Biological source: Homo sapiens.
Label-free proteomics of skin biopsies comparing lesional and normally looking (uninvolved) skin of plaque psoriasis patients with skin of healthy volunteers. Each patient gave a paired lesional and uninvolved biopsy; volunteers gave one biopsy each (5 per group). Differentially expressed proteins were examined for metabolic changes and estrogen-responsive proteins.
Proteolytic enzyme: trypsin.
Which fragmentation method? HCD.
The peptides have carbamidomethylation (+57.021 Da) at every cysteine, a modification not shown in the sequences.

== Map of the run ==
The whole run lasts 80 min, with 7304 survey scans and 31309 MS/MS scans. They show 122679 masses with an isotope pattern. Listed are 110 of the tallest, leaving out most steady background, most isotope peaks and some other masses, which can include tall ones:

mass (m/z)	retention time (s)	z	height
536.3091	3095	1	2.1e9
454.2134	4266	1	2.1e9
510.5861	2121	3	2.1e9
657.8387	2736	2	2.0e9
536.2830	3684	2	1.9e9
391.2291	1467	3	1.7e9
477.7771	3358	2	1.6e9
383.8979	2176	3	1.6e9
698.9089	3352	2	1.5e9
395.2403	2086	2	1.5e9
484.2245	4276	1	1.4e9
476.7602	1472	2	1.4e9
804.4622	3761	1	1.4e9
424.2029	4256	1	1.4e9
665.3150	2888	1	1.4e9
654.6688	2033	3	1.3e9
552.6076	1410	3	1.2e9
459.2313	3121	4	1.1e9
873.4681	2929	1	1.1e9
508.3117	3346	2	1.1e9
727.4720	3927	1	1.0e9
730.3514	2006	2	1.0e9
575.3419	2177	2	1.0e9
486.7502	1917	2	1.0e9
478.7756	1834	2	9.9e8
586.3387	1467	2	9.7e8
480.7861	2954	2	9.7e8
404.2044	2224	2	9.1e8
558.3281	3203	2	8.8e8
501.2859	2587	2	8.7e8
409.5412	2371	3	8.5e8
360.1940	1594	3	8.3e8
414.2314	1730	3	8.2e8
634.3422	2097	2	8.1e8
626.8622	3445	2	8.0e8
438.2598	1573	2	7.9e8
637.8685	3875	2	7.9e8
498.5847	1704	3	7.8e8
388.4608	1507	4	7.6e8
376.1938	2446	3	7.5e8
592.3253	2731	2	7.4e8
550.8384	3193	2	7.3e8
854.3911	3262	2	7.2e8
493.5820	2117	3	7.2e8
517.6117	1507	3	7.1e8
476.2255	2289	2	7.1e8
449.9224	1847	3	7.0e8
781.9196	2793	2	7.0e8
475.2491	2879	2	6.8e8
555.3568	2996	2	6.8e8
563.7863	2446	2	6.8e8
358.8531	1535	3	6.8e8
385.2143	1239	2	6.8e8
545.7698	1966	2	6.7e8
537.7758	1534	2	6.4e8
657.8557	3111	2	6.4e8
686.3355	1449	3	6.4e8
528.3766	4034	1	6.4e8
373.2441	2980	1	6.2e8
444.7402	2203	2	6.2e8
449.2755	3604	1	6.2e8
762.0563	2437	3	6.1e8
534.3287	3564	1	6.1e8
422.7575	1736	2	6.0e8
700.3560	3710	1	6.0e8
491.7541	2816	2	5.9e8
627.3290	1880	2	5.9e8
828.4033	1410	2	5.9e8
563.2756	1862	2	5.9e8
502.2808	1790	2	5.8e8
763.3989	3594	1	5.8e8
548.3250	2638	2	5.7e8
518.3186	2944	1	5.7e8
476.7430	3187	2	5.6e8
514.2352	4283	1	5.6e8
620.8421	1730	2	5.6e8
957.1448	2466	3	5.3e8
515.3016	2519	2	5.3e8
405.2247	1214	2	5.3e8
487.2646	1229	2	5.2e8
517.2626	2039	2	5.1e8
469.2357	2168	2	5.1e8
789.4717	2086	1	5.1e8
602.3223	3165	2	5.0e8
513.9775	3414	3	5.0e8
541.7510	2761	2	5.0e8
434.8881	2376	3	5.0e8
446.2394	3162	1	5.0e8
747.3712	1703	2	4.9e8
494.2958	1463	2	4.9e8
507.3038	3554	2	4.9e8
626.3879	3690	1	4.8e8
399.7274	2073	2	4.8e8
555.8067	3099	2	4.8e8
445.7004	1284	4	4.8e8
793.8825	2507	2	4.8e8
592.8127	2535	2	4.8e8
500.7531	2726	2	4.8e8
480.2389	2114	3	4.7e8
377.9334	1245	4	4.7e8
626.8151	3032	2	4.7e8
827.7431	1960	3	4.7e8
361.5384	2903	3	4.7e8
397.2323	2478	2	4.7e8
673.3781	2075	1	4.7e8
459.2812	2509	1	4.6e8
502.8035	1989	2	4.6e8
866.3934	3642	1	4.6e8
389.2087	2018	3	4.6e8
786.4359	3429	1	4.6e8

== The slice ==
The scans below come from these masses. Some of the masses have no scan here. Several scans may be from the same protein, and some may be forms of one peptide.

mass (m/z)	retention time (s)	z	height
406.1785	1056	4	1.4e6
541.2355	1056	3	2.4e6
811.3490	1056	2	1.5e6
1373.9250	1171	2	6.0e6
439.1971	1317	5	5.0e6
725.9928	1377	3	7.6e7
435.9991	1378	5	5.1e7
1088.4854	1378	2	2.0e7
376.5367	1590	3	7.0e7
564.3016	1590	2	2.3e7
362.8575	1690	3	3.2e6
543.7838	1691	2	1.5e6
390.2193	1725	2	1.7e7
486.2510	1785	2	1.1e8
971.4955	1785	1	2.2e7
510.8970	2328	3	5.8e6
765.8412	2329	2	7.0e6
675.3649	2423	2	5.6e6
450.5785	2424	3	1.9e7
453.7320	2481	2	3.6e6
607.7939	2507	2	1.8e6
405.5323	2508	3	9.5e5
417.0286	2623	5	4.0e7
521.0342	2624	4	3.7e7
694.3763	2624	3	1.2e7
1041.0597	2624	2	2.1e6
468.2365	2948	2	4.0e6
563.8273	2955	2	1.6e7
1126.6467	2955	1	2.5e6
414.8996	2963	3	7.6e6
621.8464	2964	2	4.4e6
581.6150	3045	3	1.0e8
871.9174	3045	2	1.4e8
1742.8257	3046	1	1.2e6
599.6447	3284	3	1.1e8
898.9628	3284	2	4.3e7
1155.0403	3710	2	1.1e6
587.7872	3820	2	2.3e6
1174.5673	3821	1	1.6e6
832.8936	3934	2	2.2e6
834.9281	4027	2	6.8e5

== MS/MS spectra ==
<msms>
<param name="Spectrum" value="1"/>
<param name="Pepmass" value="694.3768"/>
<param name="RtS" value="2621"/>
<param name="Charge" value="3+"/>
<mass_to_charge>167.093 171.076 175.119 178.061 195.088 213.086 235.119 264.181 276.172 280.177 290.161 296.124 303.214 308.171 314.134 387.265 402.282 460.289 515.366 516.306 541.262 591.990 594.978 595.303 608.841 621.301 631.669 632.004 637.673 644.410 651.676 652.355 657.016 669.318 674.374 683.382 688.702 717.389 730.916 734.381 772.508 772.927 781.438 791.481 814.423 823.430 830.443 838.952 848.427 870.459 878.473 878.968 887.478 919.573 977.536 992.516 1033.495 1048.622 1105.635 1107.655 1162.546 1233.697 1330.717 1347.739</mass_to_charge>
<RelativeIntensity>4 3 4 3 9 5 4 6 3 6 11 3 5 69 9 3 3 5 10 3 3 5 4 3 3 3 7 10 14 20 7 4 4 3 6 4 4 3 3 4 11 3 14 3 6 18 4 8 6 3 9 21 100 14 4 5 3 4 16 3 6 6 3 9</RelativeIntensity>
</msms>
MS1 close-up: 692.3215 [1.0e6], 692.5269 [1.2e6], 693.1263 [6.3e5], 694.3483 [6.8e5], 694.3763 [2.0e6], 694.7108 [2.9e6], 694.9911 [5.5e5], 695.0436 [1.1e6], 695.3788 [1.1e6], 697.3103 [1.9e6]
Labelled peaks:
ion	m/z
y2 +RK	303.214
y3 +V	402.282
y4 +L	515.366
y5 +E	644.410
y6 +K	772.508
y7 +F	919.573
y7²⁺	460.289
y8 +E	1048.622
y9 +G	1105.635
y10 +Q	1233.697
y11 +N	1347.739
y11²⁺	674.374
y12²⁺ +L	730.916
y13²⁺ +T	781.438
y14²⁺ +D	838.952
y15²⁺ +P	887.478
y15³⁺	591.990
y16³⁺ +H	637.673
b3 +LGH	308.171
b6 +PDT	621.301
b7 +L	734.381
b8 +N	848.427
b11 +QGE	1162.546
y10-NH3²⁺	608.841
y11-NH3	1330.717
y13-NH3²⁺	772.927
y14-NH3²⁺	830.443
y15-H2O²⁺	878.473
y15-NH3²⁺	878.968
b3-H2O	290.161
a3	280.177
parent-NH3³⁺	688.702
internal-GH-CO	167.093
internal-GH	195.088
internal-PD	213.086
internal-HP	235.119
internal-FK	276.172
internal-PDT-H2O	296.124
internal-PDT	314.134
internal-PDTLN	541.262
internal-PDTLNQ	669.318
Candidates:
1. LGHPDTLNQGEFKELVRK, probability 99%
Protein: Protein S100-A9 (S100A9, P06702)

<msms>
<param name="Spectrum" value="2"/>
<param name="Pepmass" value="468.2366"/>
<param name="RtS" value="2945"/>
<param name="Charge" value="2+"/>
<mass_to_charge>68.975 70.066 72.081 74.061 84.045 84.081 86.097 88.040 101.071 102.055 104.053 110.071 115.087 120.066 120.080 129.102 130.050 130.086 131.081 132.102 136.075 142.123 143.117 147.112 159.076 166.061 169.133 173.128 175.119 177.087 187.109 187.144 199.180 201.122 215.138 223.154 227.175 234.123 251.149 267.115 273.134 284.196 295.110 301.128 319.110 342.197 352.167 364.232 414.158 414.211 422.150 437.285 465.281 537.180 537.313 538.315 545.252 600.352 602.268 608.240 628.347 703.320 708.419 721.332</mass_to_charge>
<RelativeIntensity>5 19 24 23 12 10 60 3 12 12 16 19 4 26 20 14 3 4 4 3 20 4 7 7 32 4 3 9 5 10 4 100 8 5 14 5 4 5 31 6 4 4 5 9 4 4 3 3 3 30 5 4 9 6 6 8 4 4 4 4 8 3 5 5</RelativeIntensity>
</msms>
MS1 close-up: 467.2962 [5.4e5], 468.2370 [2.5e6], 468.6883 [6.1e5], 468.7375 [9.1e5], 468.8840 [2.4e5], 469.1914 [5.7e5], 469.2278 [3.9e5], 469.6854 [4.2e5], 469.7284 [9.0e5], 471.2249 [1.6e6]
Labelled peaks:
ion	m/z
y1 +T	120.066
y2 +G	177.087
y6	721.332
b2 +TI	215.138
b4 +LH	465.281
b5 +Y	628.347
y1-H2O	102.055
y2-H2O	159.076
y6-H2O	703.320
y6-H2O²⁺	352.167
a1	74.061
a2	187.144
a4	437.285
a5	600.352
internal-IL-CO	199.180
internal-LH-CO	223.154
internal-IL	227.175
internal-LH	251.149
internal-YM-CO	267.115
internal-HY-CO	273.134
internal-YM	295.110
internal-HY	301.128
internal-ILH	364.232
internal-LHY	414.211
internal-LHYM	545.252
immonium L/I	86.097
immonium M	104.053
immonium H	110.071
immonium Y	136.075
Candidates:
1. TILHYMGT, probability 99%
Protein: Alcohol dehydrogenase class-3 (ADH5, P11766)

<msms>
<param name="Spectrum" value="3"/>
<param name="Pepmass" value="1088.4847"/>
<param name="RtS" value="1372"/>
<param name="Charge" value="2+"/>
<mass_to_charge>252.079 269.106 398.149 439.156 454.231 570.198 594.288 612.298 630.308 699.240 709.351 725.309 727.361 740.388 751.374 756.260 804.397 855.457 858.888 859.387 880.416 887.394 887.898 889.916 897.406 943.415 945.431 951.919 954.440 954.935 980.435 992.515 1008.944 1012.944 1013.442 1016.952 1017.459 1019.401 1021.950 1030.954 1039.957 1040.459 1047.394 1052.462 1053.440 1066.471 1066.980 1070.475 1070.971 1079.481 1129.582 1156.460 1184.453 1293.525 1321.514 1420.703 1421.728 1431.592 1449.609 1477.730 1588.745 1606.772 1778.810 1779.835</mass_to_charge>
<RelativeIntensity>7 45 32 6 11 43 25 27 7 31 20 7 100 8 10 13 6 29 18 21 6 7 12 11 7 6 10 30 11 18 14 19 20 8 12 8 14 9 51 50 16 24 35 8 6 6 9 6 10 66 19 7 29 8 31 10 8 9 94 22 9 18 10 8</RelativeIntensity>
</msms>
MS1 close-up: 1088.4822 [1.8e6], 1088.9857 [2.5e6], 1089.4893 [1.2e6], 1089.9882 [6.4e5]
Labelled peaks:
ion	m/z
y7	630.308
y8 +P	727.361
y9 +K	855.457
y10 +H	992.515
y11 +H	1129.582
y14 +PGH	1420.703
y15 +G	1477.730
y16 +E	1606.772
y18 +GD	1778.810
y18²⁺	889.916
y19²⁺ +E	954.440
b2 +MH	269.106
b3 +E	398.149
b5 +GD	570.198
b6 +E	699.240
b7 +G	756.260
b10 +PGH	1047.394
b11 +H	1184.453
b12 +H	1321.514
b13 +K	1449.609
b13²⁺	725.309
b16²⁺ +PGL	858.888
b17²⁺ +G	887.394
b18²⁺ +E	951.919
b19²⁺ +G	980.435
b20²⁺ +T	1030.954
y7-H2O	612.298
y8-H2O	709.351
y19-H2O²⁺	945.431
b13-H2O	1431.592
b20-H2O²⁺	1021.950
a10	1019.401
a11	1156.460
a12	1293.525
parent-H2O²⁺	1079.481
internal-HEGD	439.156
internal-PGLGE	454.231
b16²⁺ iso1	859.387
b17²⁺ iso1	887.898
y19²⁺ iso1	954.935
Candidates:
1. MHEGDEGPGHHHKPGLGEGTP, probability 99%
Protein: Protein S100-A9 (S100A9, P06702)

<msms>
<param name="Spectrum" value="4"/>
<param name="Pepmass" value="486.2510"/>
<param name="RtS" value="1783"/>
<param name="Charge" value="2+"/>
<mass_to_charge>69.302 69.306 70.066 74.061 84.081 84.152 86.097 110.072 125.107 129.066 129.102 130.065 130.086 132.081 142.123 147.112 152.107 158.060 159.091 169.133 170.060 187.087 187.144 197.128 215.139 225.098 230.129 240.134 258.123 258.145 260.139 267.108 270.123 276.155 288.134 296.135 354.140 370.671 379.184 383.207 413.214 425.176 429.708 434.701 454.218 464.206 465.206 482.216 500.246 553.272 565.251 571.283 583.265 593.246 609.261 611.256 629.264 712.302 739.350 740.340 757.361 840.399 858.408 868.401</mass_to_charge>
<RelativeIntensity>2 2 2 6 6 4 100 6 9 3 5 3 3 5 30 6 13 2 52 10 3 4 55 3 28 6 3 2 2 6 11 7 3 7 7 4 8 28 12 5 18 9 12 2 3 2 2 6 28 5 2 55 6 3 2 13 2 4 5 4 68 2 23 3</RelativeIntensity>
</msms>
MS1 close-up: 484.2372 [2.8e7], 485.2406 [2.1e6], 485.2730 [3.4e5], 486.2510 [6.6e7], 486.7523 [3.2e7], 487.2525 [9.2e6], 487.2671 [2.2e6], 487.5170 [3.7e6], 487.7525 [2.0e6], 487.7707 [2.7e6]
Labelled peaks:
ion	m/z
y1 +K	147.112
y2 +E	276.155
y3 +H	413.214
y4 +S	500.246
y5 +A	571.283
y6 +W	757.361
y6²⁺	379.184
y7 +T	858.408
y7²⁺	429.708
b2 +LT	215.139
y1-H2O	129.102
y1-NH3	130.086
y2-H2O	258.145
y5-H2O	553.272
y6-H2O	739.350
y6-NH3	740.340
y6-NH3²⁺	370.671
y7-H2O	840.399
b2-H2O	197.128
b3-H2O	383.207
a2	187.144
internal-SH	225.098
internal-WA-CO	230.129
internal-WA	258.123
internal-TW-CO	260.139
internal-HE	267.108
internal-TW-H2O	270.123
internal-TW	288.134
internal-ASH	296.135
internal-SHE	354.140
internal-ASHE	425.176
internal-WASH	482.216
immonium T	74.061
immonium K-NH3	84.081
immonium L/I	86.097
immonium H	110.072
immonium W	159.091
Candidates:
1. LTWASHEK, probability 99%
Protein: Protein S100-A9 (S100A9, P06702)

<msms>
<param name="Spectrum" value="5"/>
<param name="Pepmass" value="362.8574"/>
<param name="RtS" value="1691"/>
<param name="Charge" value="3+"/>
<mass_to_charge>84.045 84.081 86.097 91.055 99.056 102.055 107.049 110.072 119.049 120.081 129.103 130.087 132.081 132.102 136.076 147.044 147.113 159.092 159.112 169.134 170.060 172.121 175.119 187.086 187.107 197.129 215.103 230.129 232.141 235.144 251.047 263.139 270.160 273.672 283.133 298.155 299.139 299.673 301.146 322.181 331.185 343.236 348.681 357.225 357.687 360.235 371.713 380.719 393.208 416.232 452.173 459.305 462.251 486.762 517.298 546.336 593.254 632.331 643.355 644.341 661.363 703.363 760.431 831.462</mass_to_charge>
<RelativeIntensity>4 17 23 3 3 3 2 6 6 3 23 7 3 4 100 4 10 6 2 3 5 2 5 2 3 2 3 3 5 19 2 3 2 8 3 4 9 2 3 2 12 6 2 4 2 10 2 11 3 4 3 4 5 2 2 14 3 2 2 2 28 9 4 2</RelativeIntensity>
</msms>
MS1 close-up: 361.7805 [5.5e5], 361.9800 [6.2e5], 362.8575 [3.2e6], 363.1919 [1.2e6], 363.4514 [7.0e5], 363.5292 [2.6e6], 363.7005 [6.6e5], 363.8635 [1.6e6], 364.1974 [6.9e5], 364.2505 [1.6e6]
Labelled peaks:
ion	m/z
y1 +R	175.119
y2 +G	232.141
y3 +K	360.235
y4 +V	459.305
y5 +S	546.336
y5²⁺	273.672
y6 +D	661.363
y6²⁺	331.185
y7 +V	760.431
y7²⁺	380.719
y8²⁺ +Y	462.251
y6-H2O	643.355
y6-NH3	644.341
y6-H2O²⁺	322.181
y7-H2O²⁺	371.713
a2	299.139
internal-SV-CO	159.112
internal-SV	187.107
internal-VD	215.103
internal-YV-CO	235.144
internal-YV	263.139
immonium K-NH3	84.081
immonium Y	136.076
Candidates:
1. YYVDSVKGR, probability 99%
Protein: Immunoglobulin heavy variable 3-7 (IGHV3-7, P01780)

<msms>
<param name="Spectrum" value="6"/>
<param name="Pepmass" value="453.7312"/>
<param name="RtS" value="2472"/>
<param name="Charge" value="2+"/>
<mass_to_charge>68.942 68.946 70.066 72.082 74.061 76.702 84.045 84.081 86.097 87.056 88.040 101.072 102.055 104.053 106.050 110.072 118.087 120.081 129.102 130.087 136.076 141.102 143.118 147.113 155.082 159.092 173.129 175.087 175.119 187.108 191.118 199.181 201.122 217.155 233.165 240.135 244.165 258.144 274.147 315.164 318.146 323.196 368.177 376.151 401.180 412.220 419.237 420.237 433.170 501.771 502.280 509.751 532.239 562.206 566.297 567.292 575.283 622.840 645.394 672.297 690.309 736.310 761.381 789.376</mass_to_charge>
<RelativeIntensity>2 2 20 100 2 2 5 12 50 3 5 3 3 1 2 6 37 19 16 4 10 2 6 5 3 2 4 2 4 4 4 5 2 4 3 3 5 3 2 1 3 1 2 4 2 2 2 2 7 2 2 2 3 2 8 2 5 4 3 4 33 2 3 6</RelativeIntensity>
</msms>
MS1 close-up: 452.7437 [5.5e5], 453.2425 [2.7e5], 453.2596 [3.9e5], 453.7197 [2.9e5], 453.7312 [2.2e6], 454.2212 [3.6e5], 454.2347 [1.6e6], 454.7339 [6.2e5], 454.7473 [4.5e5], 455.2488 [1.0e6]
Labelled peaks:
ion	m/z
y1 +V	118.087
y2 +V	217.155
b2 +KE	258.144
b3 +G	315.164
b4 +P	412.220
b5 +Y	575.283
b6 +D	690.309
b7 +V	789.376
b2-H2O	240.135
b6-H2O	672.297
a7	761.381
internal-GP	155.082
internal-GPY	318.146
internal-PYD	376.151
internal-GPYD	433.170
immonium P	70.066
immonium V	72.082
immonium E-H2O	84.045
immonium K-NH3	84.081
immonium D	88.040
immonium E	102.055
immonium Y	136.076
Candidates:
1. KEGPYDVV, probability 99%
Protein: Parkinson disease protein 7 (PARK7, Q99497)

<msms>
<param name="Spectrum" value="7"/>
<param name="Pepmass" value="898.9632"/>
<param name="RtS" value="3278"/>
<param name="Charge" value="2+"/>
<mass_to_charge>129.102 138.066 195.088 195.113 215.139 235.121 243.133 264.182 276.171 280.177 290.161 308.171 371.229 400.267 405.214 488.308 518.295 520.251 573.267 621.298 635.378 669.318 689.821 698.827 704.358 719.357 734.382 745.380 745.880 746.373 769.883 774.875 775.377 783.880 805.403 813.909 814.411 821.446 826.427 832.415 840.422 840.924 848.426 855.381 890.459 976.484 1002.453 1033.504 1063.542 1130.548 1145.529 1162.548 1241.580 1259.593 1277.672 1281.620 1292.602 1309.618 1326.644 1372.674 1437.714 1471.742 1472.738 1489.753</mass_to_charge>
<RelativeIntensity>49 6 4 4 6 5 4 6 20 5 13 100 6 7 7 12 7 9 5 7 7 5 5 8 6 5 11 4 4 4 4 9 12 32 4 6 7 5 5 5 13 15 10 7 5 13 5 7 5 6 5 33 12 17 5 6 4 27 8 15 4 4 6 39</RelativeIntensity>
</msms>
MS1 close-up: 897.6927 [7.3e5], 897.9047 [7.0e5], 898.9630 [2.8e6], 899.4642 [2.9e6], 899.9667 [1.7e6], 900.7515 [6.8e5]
Compared with scan 1, this peptide measures about 284.20 Da lighter. Recurring here: scan 1's b3, b6, b7, b8 and b11. Shifted by that mass, divided by the ion's charge: scan 1's y6 to 488.308 (y4 here), y7 to 635.378 (y5 here), y9 to 821.446 (y7 here), y11 to 1063.542 (y9 here), y15²⁺ to 745.380 (y13²⁺ here).
Labelled peaks:
ion	m/z
y4	488.308
y5 +F	635.378
y7 +GE	821.446
y9 +NQ	1063.542
y11 +TL	1277.672
y13 +PD	1489.753
y13²⁺	745.380
y14²⁺ +H	813.909
b3 +LGH	308.171
b5 +PD	520.251
b6 +T	621.298
b7 +L	734.382
b8 +N	848.426
b9 +Q	976.484
b10 +G	1033.504
b11 +E	1162.548
b12 +F	1309.618
b13 +K	1437.714
b13²⁺	719.357
b14²⁺ +E	783.880
b15²⁺ +L	840.422
y13-H2O	1471.742
y13-NH3	1472.738
y14-NH3²⁺	805.403
b3-H2O	290.161
b11-NH3	1145.529
b11-NH3²⁺	573.267
b14-H2O²⁺	774.875
a3	280.177
a12	1281.620
internal-GH	195.088
internal-TL	215.139
internal-HP	235.121
internal-EL	243.133
internal-FK	276.171
internal-KEL	371.229
internal-EFK	405.214
internal-FKEL	518.295
internal-PDTLNQ	669.318
y13²⁺ iso1	745.880
b14-H2O²⁺ iso1	775.377
y14²⁺ iso1	814.411
b15²⁺ iso1	840.924
Candidates:
1. LGHPDTLNQGEFKELV, probability 99%
Protein: Protein S100-A9 (S100A9, P06702)

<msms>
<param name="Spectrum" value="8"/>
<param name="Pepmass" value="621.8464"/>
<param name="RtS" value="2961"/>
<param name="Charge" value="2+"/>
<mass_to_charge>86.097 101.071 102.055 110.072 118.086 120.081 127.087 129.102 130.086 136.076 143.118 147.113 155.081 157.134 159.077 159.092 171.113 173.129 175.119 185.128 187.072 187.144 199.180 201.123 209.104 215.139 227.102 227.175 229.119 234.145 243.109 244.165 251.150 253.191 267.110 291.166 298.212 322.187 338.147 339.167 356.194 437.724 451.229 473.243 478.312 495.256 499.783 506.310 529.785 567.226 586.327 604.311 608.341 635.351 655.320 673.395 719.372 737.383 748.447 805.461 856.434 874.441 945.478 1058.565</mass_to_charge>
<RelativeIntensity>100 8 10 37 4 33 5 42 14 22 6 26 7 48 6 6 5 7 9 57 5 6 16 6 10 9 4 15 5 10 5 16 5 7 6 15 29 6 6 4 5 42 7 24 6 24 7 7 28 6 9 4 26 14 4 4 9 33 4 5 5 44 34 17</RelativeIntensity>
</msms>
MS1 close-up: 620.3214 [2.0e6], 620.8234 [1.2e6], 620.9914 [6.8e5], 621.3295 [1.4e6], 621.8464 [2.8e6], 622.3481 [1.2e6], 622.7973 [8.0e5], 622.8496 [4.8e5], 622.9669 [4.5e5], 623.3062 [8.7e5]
Labelled peaks:
ion	m/z
y1 +K	147.113
y2 +S	234.145
y3 +G	291.166
y5 +GF	495.256
y6 +I	608.341
y7 +E	737.383
y8 +H	874.441
y8²⁺	437.724
y9 +A	945.478
y9²⁺	473.243
y10 +L	1058.565
y10²⁺	529.785
y11²⁺ +L	586.327
b2 +AL	185.128
b3 +L	298.212
b5 +AH	506.310
b6 +E	635.351
b8 +IG	805.461
y1-H2O	129.102
y1-NH3	130.086
y7-H2O	719.372
y8-H2O	856.434
a2	157.134
a5	478.312
internal-IG-CO	143.118
internal-IG	171.113
internal-LL-CO	199.180
internal-AH	209.104
internal-LL	227.175
internal-HE	267.110
internal-LAH	322.187
internal-AHE	338.147
internal-LAHE	451.229
immonium L/I	86.097
immonium E	102.055
immonium H	110.072
immonium F	120.081
Candidates:
1. ALLAHEIGFGSK, probability 99%
Protein: Parkinson disease protein 7 (PARK7, Q99497)

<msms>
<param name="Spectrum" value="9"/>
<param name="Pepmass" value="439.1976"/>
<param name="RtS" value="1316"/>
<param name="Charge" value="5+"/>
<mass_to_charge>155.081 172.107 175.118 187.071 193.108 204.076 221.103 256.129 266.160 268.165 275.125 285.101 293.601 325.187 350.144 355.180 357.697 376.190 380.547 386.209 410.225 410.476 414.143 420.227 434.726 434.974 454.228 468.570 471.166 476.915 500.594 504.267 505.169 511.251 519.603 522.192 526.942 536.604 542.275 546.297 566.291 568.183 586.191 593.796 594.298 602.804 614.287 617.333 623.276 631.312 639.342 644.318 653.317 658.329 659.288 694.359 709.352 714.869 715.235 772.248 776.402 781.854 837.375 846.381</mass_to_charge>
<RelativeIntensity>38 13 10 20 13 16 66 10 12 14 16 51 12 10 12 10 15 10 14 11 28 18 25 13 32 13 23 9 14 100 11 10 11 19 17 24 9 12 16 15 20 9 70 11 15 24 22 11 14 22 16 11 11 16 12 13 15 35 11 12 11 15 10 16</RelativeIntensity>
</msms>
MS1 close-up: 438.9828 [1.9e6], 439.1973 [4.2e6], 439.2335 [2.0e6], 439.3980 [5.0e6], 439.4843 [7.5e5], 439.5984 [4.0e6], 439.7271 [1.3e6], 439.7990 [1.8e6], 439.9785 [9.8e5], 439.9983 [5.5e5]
Labelled peaks:
ion	m/z
b2 +M[Oxidation]H	285.101
b3 +E	414.143
b4 +G	471.166
b5 +D	586.191
b5²⁺	293.601
b6 +E	715.235
b7 +G	772.248
b19³⁺	659.288
y3-H2O	256.129
y8-H2O	709.352
y13-H2O²⁺	653.317
b2-CH4SO	221.103
b3-CH4SO	350.144
b5-CH4SO	522.192
b5-H2O	568.183
internal-PGL	268.165
internal-PGLG	325.187
internal-PGLGE	454.228
internal-PGLGEG	511.251
Candidates:
1. M[Oxidation]HEGDEGPGHHHKPGLGEGTP, probability 35%
Protein: Protein S100-A9 (S100A9, P06702), if the peptide is right

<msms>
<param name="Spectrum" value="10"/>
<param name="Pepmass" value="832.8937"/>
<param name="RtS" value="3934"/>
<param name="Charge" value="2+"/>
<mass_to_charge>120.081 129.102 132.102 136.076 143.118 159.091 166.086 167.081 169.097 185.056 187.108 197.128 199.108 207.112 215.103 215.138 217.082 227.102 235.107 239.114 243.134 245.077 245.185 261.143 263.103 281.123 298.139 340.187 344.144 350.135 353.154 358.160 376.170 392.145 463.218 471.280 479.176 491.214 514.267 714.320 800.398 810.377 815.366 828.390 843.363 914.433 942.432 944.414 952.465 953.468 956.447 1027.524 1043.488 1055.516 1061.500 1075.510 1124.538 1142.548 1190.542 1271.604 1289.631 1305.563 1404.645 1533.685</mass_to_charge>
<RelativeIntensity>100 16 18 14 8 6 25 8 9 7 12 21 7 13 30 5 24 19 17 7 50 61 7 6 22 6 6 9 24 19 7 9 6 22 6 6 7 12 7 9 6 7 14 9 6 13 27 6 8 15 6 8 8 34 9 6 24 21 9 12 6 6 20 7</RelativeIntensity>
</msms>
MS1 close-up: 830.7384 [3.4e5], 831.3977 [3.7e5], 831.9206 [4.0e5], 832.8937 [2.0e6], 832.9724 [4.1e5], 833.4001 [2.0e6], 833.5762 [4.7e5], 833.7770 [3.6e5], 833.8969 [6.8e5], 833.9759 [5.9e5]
Labelled peaks:
ion	m/z
y1 +I	132.102
y2 +E	261.143
y3 +D	376.170
y9	1075.510
b2 +VD	215.103
b3 +E	344.144
b4 +F	491.214
b7 +VTH	828.390
b8 +N	942.432
b9 +L	1055.516
b10 +S	1142.548
b12 +FD	1404.645
b13 +E	1533.685
y2-H2O	243.134
y3-H2O	358.160
y8-H2O	956.447
b7-H2O	810.377
b10-H2O	1124.538
b11-H2O	1271.604
a2	187.108
a4	463.218
a7	800.398
a8	914.433
a9	1027.524
internal-SF-CO	207.112
internal-DE-CO	217.082
internal-SF	235.107
internal-TH	239.114
internal-DE	245.077
internal-FD	263.103
internal-SFD	350.135
internal-THN	353.154
internal-DEF	392.145
internal-SFDE	479.176
immonium F	120.081
Candidates:
1. VDEFVTHNLSFDEI, probability 99%
Protein: Alcohol dehydrogenase class-3 (ADH5, P11766)

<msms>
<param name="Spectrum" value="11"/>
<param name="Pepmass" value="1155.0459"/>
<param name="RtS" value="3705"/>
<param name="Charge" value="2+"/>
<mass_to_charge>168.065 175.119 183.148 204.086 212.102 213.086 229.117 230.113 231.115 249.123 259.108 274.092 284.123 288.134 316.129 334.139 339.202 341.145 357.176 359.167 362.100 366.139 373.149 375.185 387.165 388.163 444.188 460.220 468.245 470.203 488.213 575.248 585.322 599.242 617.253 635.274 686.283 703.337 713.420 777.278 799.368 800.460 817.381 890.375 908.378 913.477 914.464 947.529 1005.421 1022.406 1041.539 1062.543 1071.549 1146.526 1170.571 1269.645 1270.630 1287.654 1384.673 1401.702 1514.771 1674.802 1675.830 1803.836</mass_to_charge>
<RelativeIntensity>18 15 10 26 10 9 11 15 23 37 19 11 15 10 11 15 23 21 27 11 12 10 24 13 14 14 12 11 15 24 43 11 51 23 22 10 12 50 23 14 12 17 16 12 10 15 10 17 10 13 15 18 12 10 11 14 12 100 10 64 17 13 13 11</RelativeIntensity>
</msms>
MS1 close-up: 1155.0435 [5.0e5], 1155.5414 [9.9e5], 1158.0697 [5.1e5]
Labelled peaks:
ion	m/z
y3 +QEV	375.185
y5 +PI	585.322
y6 +K	713.420
y7 +S	800.460
y8 +F	947.529
y9 +D	1062.543
y11 +PQ	1287.654
y12 +N	1401.702
y13 +I	1514.771
y14 +C	1674.802
y15 +E	1803.836
b3 +EFG	334.139
b6 +ATE	635.274
b8 +CI	908.378
b9 +N	1022.406
y2-H2O	229.117
y3-H2O	357.176
y11-H2O	1269.645
y11-NH3	1270.630
y12-NH3	1384.673
b2-H2O	259.108
b3-H2O	316.129
b4-H2O	387.165
b5-H2O	488.213
b6-H2O	617.253
b7-H2O	777.278
b8-H2O	890.375
a2	249.123
parent-NH3²⁺	1146.526
internal-NP	212.102
internal-GAT	230.113
internal-PIQ	339.202
internal-PQD	341.145
internal-CIN	388.163
internal-PIQE	468.245
internal-PQDFS	575.248
internal-PQDFSK	703.337
Candidates:
1. EFGATECINPQDFSKPIQEV, probability 99%
Protein: Alcohol dehydrogenase class-3 (ADH5, P11766)

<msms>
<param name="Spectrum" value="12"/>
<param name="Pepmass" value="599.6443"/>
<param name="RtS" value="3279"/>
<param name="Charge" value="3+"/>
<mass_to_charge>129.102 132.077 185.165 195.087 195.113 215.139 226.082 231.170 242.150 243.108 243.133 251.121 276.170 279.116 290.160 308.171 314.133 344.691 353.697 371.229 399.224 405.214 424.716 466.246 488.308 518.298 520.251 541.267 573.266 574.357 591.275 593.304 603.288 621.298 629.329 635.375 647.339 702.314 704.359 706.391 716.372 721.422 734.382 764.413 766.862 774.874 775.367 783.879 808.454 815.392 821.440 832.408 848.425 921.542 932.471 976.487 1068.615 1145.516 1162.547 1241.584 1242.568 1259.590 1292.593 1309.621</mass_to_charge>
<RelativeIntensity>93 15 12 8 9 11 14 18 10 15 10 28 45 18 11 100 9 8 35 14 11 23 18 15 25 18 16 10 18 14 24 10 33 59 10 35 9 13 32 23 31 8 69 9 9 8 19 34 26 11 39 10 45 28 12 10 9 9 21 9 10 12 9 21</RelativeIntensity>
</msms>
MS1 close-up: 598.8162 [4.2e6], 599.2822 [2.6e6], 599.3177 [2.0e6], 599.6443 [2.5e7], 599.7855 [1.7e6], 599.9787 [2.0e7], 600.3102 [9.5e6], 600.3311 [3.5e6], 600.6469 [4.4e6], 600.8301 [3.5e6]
The same neutral mass as scan 7, in a different charge state and at about the same time. Shared peaks include that scan's b8, b9, b11, b12, b14²⁺, y4, y5 and y7.
Labelled peaks:
ion	m/z
y2 +LV	231.170
y4 +KE	488.308
y5 +F	635.375
y6 +E	764.413
y7 +G	821.440
b3 +LGH	308.171
b5 +PD	520.251
b6 +T	621.298
b7 +L	734.382
b8 +N	848.425
b8²⁺	424.716
b9 +Q	976.487
b11 +GE	1162.547
b12 +F	1309.621
b14²⁺ +KE	783.879
y8-NH3	932.471
y8-H2O²⁺	466.246
b3-H2O	290.160
b6-H2O	603.288
b7-H2O	716.372
b11-NH3	1145.516
b11-NH3²⁺	573.266
b12-NH3	1292.593
b14-H2O²⁺	774.874
b14-NH3²⁺	775.367
a6	593.304
a7	706.391
internal-GH	195.087
internal-TL	215.139
internal-NQ	243.108
internal-EL	243.133
internal-FK	276.170
internal-PDT	314.133
internal-KEL	371.229
internal-EFK	405.214
internal-FKEL	518.298
Candidates:
1. LGHPDTLNQGEFKELV, probability 99%
Protein: Protein S100-A9 (S100A9, P06702)

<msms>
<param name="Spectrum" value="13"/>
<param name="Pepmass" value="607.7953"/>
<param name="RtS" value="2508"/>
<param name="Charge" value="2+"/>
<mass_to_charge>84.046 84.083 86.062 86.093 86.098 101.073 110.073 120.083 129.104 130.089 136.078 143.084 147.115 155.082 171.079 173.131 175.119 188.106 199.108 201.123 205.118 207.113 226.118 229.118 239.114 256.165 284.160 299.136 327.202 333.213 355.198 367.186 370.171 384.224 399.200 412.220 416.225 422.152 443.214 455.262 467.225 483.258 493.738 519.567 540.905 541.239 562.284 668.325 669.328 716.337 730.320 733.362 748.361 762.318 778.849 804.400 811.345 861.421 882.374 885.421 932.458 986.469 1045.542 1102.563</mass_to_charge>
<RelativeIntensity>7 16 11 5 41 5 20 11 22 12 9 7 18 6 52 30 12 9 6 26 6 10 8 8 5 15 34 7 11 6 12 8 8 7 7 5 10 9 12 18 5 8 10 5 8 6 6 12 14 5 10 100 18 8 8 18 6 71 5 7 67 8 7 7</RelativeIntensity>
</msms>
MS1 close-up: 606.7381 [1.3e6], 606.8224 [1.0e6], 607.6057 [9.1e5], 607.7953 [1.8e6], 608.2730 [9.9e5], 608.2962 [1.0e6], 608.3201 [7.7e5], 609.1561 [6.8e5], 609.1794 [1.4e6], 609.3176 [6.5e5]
Labelled peaks:
ion	m/z
y1 +K	147.115
y3 +SV	333.213
y5 +ND	562.284
y6 +W	748.361
y7 +H	885.421
y7²⁺	443.214
y8 +T	986.469
y8²⁺	493.738
b2 +DI	229.118
b4 +TH	467.225
b7 +WND	882.374
y1-NH3	130.089
a2	201.123
immonium L/I	86.098
immonium H	110.073
Candidates:
1. DITHWNDSVK, probability 99%
Protein: Dihydropyrimidinase-related protein 3 (DPYSL3, Q14195)

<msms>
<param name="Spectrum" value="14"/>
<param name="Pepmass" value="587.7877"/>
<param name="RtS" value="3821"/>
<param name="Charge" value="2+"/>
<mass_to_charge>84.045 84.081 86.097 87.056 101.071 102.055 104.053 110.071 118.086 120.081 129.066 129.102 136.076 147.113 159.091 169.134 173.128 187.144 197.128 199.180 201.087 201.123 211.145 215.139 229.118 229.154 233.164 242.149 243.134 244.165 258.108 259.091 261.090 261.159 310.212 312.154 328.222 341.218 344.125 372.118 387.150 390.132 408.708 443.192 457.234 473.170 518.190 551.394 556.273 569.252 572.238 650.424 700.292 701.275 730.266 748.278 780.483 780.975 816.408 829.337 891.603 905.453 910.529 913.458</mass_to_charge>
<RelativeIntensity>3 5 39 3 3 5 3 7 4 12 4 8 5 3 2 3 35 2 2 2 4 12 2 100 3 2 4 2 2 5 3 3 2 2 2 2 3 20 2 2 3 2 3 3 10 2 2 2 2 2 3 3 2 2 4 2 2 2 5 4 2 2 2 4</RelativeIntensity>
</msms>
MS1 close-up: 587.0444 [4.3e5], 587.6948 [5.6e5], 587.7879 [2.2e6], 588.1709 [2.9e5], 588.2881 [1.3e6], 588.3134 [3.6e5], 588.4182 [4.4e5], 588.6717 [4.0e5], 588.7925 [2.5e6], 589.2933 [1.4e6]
Labelled peaks:
ion	m/z
y1 +V	118.086
y2 +P	215.139
y3 +I	328.222
b2 +GA	129.066
b3 +E	258.108
b4 +E	387.150
b5 +M	518.190
b7 +ET	748.278
y2-H2O	197.128
y3-H2O	310.212
b7-H2O	730.266
b8-H2O	829.337
a2	101.071
internal-TV-CO	173.128
internal-AE	201.087
internal-TV	201.123
internal-IP	211.145
internal-EE	259.091
internal-EM	261.090
internal-EEM	390.132
immonium E-H2O	84.045
immonium L/I	86.097
immonium E	102.055
immonium M	104.053
Candidates:
1. GAEEMETVIPV, probability 99%
Protein: Parkinson disease protein 7 (PARK7, Q99497)

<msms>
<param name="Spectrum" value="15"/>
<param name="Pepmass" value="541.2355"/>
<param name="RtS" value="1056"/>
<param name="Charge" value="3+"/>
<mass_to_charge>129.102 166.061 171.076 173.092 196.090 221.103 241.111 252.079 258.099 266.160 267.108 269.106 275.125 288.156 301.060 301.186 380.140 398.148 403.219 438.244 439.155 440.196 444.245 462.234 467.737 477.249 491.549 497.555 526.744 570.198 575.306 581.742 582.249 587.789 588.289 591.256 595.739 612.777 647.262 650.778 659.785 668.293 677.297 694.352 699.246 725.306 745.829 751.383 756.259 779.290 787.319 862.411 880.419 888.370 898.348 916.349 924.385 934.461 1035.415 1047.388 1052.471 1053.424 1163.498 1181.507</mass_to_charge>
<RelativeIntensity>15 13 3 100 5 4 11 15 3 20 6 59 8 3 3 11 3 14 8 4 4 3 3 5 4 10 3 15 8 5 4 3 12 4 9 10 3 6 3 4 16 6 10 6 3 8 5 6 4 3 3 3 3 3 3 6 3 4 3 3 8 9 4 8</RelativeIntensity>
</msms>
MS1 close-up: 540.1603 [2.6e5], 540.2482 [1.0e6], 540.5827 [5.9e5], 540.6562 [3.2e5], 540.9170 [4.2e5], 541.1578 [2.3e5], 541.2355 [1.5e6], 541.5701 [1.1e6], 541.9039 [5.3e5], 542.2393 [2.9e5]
Against scan 3, this peptide measures about 554.27 Da lighter. The peaks in common include that scan's b2, b3, b5, b6, b7, b10 and b13²⁺. Shifted by that mass, divided by the ion's charge: scan 3's y8 to 173.092 (y2 here), y9 to 301.186 (y3 here), y10 to 438.244 (y4 here), y11 to 575.306 (y5 here), y18²⁺ to 612.777 (y12²⁺ here).
Labelled peaks:
ion	m/z
y2 +PG	173.092
y3 +K	301.186
y4 +H	438.244
y5 +H	575.306
y5²⁺	288.156
y9²⁺	462.234
y12²⁺ +GDE	612.777
y13²⁺ +E	677.297
y14²⁺ +H	745.829
y14³⁺	497.555
b2 +MH	269.106
b3 +E	398.148
b5 +GD	570.198
b6 +E	699.246
b7 +G	756.259
b10 +PGH	1047.388
b13²⁺ +HHK	725.306
y13-H2O²⁺	668.293
b3-H2O	380.140
a2	241.111
internal-HK	266.160
internal-HE	267.108
internal-HH	275.125
internal-HHK	403.219
internal-HEGD	439.155
internal-PGHHHK	694.352
Candidates:
1. MHEGDEGPGHHHKPG, probability 99%
Protein: Protein S100-A9 (S100A9, P06702)

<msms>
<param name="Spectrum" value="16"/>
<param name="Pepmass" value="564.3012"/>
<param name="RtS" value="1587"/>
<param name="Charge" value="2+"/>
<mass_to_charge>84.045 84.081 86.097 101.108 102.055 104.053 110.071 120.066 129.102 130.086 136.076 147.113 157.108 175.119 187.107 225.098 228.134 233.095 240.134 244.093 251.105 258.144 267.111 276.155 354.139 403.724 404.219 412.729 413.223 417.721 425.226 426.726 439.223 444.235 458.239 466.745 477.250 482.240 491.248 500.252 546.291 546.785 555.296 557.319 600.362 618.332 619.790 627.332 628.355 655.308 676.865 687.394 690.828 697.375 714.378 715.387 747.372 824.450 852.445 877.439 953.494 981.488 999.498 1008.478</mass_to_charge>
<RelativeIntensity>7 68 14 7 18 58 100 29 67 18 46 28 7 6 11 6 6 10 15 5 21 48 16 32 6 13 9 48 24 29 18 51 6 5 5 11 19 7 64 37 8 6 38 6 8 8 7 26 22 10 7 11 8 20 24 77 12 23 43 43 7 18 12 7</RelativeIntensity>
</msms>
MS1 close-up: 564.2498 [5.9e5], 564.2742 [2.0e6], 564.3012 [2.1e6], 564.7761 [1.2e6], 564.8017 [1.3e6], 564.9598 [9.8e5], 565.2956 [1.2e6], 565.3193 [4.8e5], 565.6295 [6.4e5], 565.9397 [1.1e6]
Labelled peaks:
ion	m/z
y1 +K	147.113
y2 +E	276.155
b4	557.319
b5 +A	628.355
b6 +S	715.387
b7 +H	852.445
b7²⁺	426.726
b8 +E	981.488
b8²⁺	491.248
y1-H2O	129.102
y1-NH3	130.086
y2-H2O	258.144
y4-H2O	482.240
b6-H2O	697.375
b7-H2O²⁺	417.721
a5	600.362
a6	687.394
a7	824.450
a8	953.494
parent-H2O²⁺	555.296
internal-SH	225.098
internal-SHE	354.139
immonium E-H2O	84.045
immonium K-NH3	84.081
immonium L/I	86.097
immonium K	101.108
immonium E	102.055
immonium H	110.071
Candidates:
1. RLTWASHEK, probability 99%
Protein: Protein S100-A9 (S100A9, P06702)

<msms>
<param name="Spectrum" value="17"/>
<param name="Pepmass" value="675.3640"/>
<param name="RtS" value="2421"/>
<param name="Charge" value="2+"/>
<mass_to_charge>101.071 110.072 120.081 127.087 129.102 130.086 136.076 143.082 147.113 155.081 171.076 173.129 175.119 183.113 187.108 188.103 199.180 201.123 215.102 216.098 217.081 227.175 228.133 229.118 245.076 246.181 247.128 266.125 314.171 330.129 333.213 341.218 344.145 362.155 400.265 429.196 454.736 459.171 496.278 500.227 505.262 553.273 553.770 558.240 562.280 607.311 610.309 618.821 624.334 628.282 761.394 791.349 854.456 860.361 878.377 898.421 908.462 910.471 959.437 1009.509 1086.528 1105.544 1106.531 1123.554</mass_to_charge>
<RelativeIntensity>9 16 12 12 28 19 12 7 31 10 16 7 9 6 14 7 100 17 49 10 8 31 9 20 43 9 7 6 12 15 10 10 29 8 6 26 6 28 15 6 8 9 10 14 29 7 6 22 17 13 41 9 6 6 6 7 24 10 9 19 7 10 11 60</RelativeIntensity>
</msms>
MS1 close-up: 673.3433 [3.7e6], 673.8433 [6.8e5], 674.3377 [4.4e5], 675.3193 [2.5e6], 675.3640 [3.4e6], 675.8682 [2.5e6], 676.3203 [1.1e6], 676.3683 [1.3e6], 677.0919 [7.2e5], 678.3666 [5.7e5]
Labelled peaks:
ion	m/z
y1 +K	147.113
y2 +V	246.181
y3 +S	333.213
y4 +Y	496.278
y5 +Q	624.334
y6 +H	761.394
y7 +F	908.462
y7²⁺	454.736
y8 +T	1009.509
y8²⁺	505.262
y9 +N	1123.554
y9²⁺	562.280
y10²⁺ +I	618.821
b2 +II	227.175
b3 +N	341.218
b7	854.456
y1-H2O	129.102
y1-NH3	130.086
y5-NH3	607.311
y9-H2O	1105.544
y9-NH3	1106.531
y9-H2O²⁺	553.273
y9-NH3²⁺	553.770
y10-NH3²⁺	610.309
b9-H2O	1086.528
a2	199.180
internal-SV	187.108
internal-NT-CO	188.103
internal-NT	216.098
internal-IN	228.133
internal-HQ	266.125
internal-NTFH	500.227
immonium Q	101.071
immonium H	110.072
immonium F	120.081
immonium Y	136.076
Candidates:
1. IINTFHQYSVK, probability 99%
Protein: Protein S100-A9 (S100A9, P06702)

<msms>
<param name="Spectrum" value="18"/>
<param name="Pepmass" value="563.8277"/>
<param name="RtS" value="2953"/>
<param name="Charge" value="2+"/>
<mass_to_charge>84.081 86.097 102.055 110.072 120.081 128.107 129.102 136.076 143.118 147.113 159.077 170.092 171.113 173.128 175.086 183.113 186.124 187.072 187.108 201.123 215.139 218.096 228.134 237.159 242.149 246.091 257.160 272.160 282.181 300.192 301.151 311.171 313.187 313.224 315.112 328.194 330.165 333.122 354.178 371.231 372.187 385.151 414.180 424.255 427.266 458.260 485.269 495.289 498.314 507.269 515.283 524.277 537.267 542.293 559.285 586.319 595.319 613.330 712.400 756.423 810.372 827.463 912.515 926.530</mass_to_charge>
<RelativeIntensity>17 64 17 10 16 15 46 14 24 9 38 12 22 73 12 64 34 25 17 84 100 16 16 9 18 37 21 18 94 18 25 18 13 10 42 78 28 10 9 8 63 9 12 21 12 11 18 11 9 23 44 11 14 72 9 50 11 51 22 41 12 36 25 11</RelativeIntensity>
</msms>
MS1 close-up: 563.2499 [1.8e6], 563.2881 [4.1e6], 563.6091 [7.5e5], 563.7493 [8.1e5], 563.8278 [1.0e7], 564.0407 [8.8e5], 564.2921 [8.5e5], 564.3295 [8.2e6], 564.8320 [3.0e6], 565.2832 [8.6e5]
Labelled peaks:
ion	m/z
y2 +PV	215.139
y3 +D	330.165
y4 +K	458.260
y5 +G	515.283
y6 +A	586.319
y8 +GL	756.423
y9 +A	827.463
y10 +V	926.530
b2 +VT	201.123
b3 +V	300.192
b4 +A	371.231
b10	912.515
b2-H2O	183.113
b3-H2O	282.181
a2	173.128
internal-VA-CO	143.118
internal-VA	171.113
internal-GK	186.124
internal-VAG	228.134
internal-AGL	242.149
internal-AGK	257.160
internal-TVA	272.160
internal-GKD	301.151
internal-AGLA	313.187
internal-AGKD	372.187
immonium K-NH3	84.081
immonium L/I	86.097
Candidates:
1. VTVAGLAGKDPV, probability 99%
Protein: Parkinson disease protein 7 (PARK7, Q99497)

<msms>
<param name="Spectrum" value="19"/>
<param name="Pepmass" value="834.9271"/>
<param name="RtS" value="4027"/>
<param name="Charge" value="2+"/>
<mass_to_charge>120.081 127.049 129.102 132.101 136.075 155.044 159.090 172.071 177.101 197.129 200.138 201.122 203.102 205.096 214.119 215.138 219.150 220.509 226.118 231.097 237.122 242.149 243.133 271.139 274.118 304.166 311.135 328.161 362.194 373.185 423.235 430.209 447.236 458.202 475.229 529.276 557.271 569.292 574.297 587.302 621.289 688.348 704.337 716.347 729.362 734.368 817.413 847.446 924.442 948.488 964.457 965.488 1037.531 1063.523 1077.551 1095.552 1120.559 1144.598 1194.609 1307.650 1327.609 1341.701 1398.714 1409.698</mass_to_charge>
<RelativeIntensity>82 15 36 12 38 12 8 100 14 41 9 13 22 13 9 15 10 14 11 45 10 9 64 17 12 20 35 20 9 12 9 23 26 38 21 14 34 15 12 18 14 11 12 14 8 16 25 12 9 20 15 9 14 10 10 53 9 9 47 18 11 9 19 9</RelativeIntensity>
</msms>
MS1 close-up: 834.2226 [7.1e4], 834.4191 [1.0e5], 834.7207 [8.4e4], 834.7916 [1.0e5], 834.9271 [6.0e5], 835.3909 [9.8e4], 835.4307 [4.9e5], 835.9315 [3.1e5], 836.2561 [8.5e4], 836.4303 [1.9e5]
Labelled peaks:
ion	m/z
y1 +I	132.101
y3 +TE	362.194
y7	847.446
y8 +T	948.488
y9 +F	1095.552
y10 +V	1194.609
y11 +F	1341.701
y12 +G	1398.714
b2 +GN	172.071
b3 +V	271.139
b4 +G	328.161
b5 +F	475.229
b6 +V	574.297
b12	1307.650
y2-H2O	243.133
y9-H2O	1077.551
b2-NH3	155.044
b4-NH3	311.135
b5-NH3	458.202
b6-NH3	557.271
b7-NH3	704.337
a5	447.236
internal-GF-CO	177.101
internal-LT-H2O	197.129
internal-TE-CO	203.102
internal-GF	205.096
internal-NV	214.119
internal-LT	215.138
internal-TE	231.097
internal-VGF	304.166
immonium F	120.081
Candidates:
1. GNVGFVFTKEDLTEI, probability 99%
Protein: Large ribosomal subunit protein uL10 (RPLP0, P05388) (or a close relative)

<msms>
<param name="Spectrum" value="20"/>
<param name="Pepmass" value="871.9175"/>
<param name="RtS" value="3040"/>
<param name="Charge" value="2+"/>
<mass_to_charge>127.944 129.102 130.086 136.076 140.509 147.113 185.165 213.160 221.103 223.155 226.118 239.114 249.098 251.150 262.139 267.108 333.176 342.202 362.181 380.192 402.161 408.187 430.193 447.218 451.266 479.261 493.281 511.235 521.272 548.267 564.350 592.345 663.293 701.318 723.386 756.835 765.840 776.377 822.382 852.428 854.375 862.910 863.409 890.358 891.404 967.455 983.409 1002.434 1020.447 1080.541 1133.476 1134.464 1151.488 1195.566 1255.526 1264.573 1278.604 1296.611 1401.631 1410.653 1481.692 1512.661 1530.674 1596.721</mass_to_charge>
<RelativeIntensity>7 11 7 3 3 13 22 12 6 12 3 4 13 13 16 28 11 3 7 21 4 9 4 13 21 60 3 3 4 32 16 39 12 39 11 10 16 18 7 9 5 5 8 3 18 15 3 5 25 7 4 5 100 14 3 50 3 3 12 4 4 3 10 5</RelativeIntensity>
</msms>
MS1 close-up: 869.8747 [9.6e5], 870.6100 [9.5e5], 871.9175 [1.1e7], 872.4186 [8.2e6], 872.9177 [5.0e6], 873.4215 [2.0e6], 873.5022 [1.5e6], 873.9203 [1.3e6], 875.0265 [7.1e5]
Labelled peaks:
ion	m/z
y1 +K	147.113
y2 +D	262.139
y3 +A	333.176
y4 +N	447.218
y5 +T	548.267
y6 +D	663.293
y7 +L	776.377
y8 +D	891.404
y9 +E	1020.447
y10 +M	1151.488
y11 +I	1264.573
y12 +H	1401.631
y12²⁺	701.318
y13 +E	1530.674
y13²⁺	765.840
y14²⁺ +I	822.382
b2 +VI	213.160
b3 +E	342.202
b4 +H	479.261
b5 +I	592.345
b6 +M	723.386
b7 +E	852.428
b8 +D	967.455
b9 +L	1080.541
b10 +D	1195.566
b11 +T	1296.611
b12 +N	1410.653
b13 +A	1481.692
b14 +D	1596.721
y1-H2O	129.102
y1-NH3	130.086
y4-NH3	430.193
y9-H2O	1002.434
y10-H2O	1133.476
y10-NH3	1134.464
y13-H2O	1512.661
y13-H2O²⁺	756.835
b11-H2O	1278.604
a2	185.165
a4	451.266
a5	564.350
parent-H2O²⁺	862.910
parent-NH3²⁺	863.409
internal-HI-CO	223.155
internal-EH-CO	239.114
internal-EH-H2O	249.098
internal-HI	251.150
internal-EH	267.108
internal-IEH-H2O	362.181
internal-IEH	380.192
internal-DTNA	402.161
internal-EHIM	511.235
Candidates:
1. VIEHIMEDLDTNADK, probability 99%
Protein: Protein S100-A9 (S100A9, P06702)

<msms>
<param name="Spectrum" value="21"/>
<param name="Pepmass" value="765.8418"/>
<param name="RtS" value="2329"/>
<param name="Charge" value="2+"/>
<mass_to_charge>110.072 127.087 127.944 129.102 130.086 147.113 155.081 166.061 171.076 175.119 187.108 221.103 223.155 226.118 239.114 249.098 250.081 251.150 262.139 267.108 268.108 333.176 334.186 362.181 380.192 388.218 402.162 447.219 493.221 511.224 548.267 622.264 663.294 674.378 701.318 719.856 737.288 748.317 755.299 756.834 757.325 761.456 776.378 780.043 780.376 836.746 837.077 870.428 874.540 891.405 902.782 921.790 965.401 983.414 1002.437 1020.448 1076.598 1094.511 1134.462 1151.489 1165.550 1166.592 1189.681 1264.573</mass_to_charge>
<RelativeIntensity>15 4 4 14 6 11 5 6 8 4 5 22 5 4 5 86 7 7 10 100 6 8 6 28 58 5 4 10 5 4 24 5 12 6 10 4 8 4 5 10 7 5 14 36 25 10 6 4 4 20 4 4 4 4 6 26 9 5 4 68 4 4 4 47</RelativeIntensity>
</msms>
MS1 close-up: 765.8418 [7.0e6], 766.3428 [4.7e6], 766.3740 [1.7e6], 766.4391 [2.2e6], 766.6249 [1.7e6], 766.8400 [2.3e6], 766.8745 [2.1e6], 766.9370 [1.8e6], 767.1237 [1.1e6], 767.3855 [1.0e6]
Relative to scan 20, the neutral mass is about 212.15 Da lighter. Recurring here: scan 20's y5, y6, y7, y8, y9, y10, y11 and y12²⁺. Shifted by that mass: that scan's b4 to 267.108 (b2 here), b5 to 380.192 (b3 here), b8 to 755.299 (b6 here), b10 to 983.414 (b8 here).
Labelled peaks:
ion	m/z
y1 +K	147.113
y2 +D	262.139
y3 +A	333.176
y4 +N	447.219
y5 +T	548.267
y6 +D	663.294
y7 +L	776.378
y8 +D	891.405
y9 +E	1020.448
y10 +M	1151.489
y11 +I	1264.573
y12²⁺ +H	701.318
b2 +EH	267.108
b3 +I	380.192
b6 +MED	755.299
b8 +LD	983.414
y1-H2O	129.102
y1-NH3	130.086
y9-H2O	1002.437
y10-NH3	1134.462
b2-H2O	249.098
b3-H2O	362.181
b4-H2O	493.221
b5-H2O	622.264
b6-H2O	737.288
b8-H2O	965.401
a2	239.114
parent-H2O²⁺	756.834
parent-NH3²⁺	757.325
internal-HI-CO	223.155
internal-HI	251.150
internal-DTNA	402.162
immonium H	110.072
Candidates:
1. EHIMEDLDTNADK, probability 99%
Protein: Protein S100-A9 (S100A9, P06702)

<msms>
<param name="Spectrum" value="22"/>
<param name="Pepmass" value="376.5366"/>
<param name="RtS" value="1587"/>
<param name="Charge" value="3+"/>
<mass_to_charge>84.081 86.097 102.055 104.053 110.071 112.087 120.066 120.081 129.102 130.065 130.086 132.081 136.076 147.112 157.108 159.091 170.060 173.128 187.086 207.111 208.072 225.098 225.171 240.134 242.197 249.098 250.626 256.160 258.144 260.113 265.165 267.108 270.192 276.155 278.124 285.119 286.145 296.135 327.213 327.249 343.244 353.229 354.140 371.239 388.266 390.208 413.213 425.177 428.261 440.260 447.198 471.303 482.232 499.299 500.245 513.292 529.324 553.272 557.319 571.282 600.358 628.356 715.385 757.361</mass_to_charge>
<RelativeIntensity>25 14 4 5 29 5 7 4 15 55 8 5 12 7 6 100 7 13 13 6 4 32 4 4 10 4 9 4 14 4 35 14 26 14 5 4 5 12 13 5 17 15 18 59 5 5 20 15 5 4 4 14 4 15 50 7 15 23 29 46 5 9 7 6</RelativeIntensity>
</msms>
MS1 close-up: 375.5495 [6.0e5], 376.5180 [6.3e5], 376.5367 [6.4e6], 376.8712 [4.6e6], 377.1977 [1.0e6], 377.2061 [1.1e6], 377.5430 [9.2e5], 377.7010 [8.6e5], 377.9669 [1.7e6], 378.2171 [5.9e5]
The same neutral mass as scan 16, in a different charge state and at about the same time. Recurring here: scan 16's b4, b5, b6, y1 and y2.
Labelled peaks:
ion	m/z
y1 +K	147.112
y2 +E	276.155
y3 +H	413.213
y3²⁺	207.111
y4 +S	500.245
y4²⁺	250.626
y5 +A	571.282
y5²⁺	286.145
y6 +W	757.361
b2 +RL	270.192
b3 +T	371.239
b4 +W	557.319
b5 +A	628.356
b6 +S	715.385
y1-H2O	129.102
y1-NH3	130.086
y2-H2O	258.144
y4-H2O	482.232
y5-H2O	553.272
b3-H2O	353.229
a2	242.197
a3	343.244
a4	529.324
a5	600.358
internal-SH	225.098
internal-HE-H2O	249.098
internal-HE	267.108
internal-ASH-H2O	278.124
internal-ASH	296.135
internal-SHE	354.140
internal-ASHE	425.177
immonium K-NH3	84.081
immonium L/I	86.097
immonium E	102.055
immonium H	110.071
immonium R-NH3	112.087
immonium W	159.091
Candidates:
1. RLTWASHEK, probability 99%
Protein: Protein S100-A9 (S100A9, P06702)

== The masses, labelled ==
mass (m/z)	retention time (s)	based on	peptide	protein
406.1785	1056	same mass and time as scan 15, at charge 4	MHEGDEGPGHHHKPG	S100A9
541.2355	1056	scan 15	MHEGDEGPGHHHKPG	S100A9
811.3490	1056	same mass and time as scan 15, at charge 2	MHEGDEGPGHHHKPG	S100A9
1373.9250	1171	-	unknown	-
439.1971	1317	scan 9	M[Oxidation]HEGDEGPGHHHKPGLGEGTP (only a guess)	S100A9, if the peptide is right
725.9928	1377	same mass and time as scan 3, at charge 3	MHEGDEGPGHHHKPGLGEGTP	S100A9
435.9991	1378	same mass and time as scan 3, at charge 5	MHEGDEGPGHHHKPGLGEGTP	S100A9
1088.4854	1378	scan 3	MHEGDEGPGHHHKPGLGEGTP	S100A9
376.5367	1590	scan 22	RLTWASHEK	S100A9
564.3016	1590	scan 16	RLTWASHEK	S100A9
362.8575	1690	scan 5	YYVDSVKGR	IGHV3-7
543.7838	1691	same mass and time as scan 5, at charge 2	YYVDSVKGR	IGHV3-7
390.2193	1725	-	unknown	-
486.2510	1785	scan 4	LTWASHEK	S100A9
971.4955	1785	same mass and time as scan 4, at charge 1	LTWASHEK	S100A9
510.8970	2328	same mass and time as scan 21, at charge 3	EHIMEDLDTNADK	S100A9
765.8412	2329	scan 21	EHIMEDLDTNADK	S100A9
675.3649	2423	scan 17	IINTFHQYSVK	S100A9
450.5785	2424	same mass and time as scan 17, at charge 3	IINTFHQYSVK	S100A9
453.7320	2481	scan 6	KEGPYDVV	PARK7
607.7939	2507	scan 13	DITHWNDSVK	DPYSL3
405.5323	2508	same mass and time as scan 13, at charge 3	DITHWNDSVK	DPYSL3
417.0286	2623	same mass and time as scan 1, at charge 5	LGHPDTLNQGEFKELVRK	S100A9
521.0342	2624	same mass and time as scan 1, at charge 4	LGHPDTLNQGEFKELVRK	S100A9
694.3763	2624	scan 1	LGHPDTLNQGEFKELVRK	S100A9
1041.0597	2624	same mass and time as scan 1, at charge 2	LGHPDTLNQGEFKELVRK	S100A9
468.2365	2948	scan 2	TILHYMGT	ADH5
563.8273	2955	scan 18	VTVAGLAGKDPV	PARK7
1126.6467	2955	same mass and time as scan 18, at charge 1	VTVAGLAGKDPV	PARK7
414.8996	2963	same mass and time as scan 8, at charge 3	ALLAHEIGFGSK	PARK7
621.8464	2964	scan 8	ALLAHEIGFGSK	PARK7
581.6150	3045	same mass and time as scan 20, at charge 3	VIEHIMEDLDTNADK	S100A9
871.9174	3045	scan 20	VIEHIMEDLDTNADK	S100A9
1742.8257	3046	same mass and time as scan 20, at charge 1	VIEHIMEDLDTNADK	S100A9
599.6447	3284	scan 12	LGHPDTLNQGEFKELV	S100A9
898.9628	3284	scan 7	LGHPDTLNQGEFKELV	S100A9
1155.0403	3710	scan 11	EFGATECINPQDFSKPIQEV	ADH5
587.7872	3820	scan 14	GAEEMETVIPV	PARK7
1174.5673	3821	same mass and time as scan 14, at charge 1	GAEEMETVIPV	PARK7
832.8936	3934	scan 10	VDEFVTHNLSFDEI	ADH5
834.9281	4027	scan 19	GNVGFVFTKEDLTEI	RPLP0 (or a close relative)

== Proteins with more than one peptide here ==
- Scans 1, 3, 4, 7, 12, 15, 16, 17, 20, 21 and 22: 9 peptides of Protein S100-A9 (S100A9, P06702). These scans cover residues 15-43, 58-72 and 85-114 of its 114 residues. Scan 9 may belong here too.
- Scans 2, 10 and 11: 3 peptides of Alcohol dehydrogenase class-3 (ADH5, P11766). These scans cover residues 136-143, 234-253 and 342-355 of its 374 residues.
- Scans 6, 8, 14 and 18: 4 peptides of Parkinson disease protein 7 (PARK7, Q99497). These scans cover residues 13-23, 33-44, 63-70 and 111-122 of its 189 residues.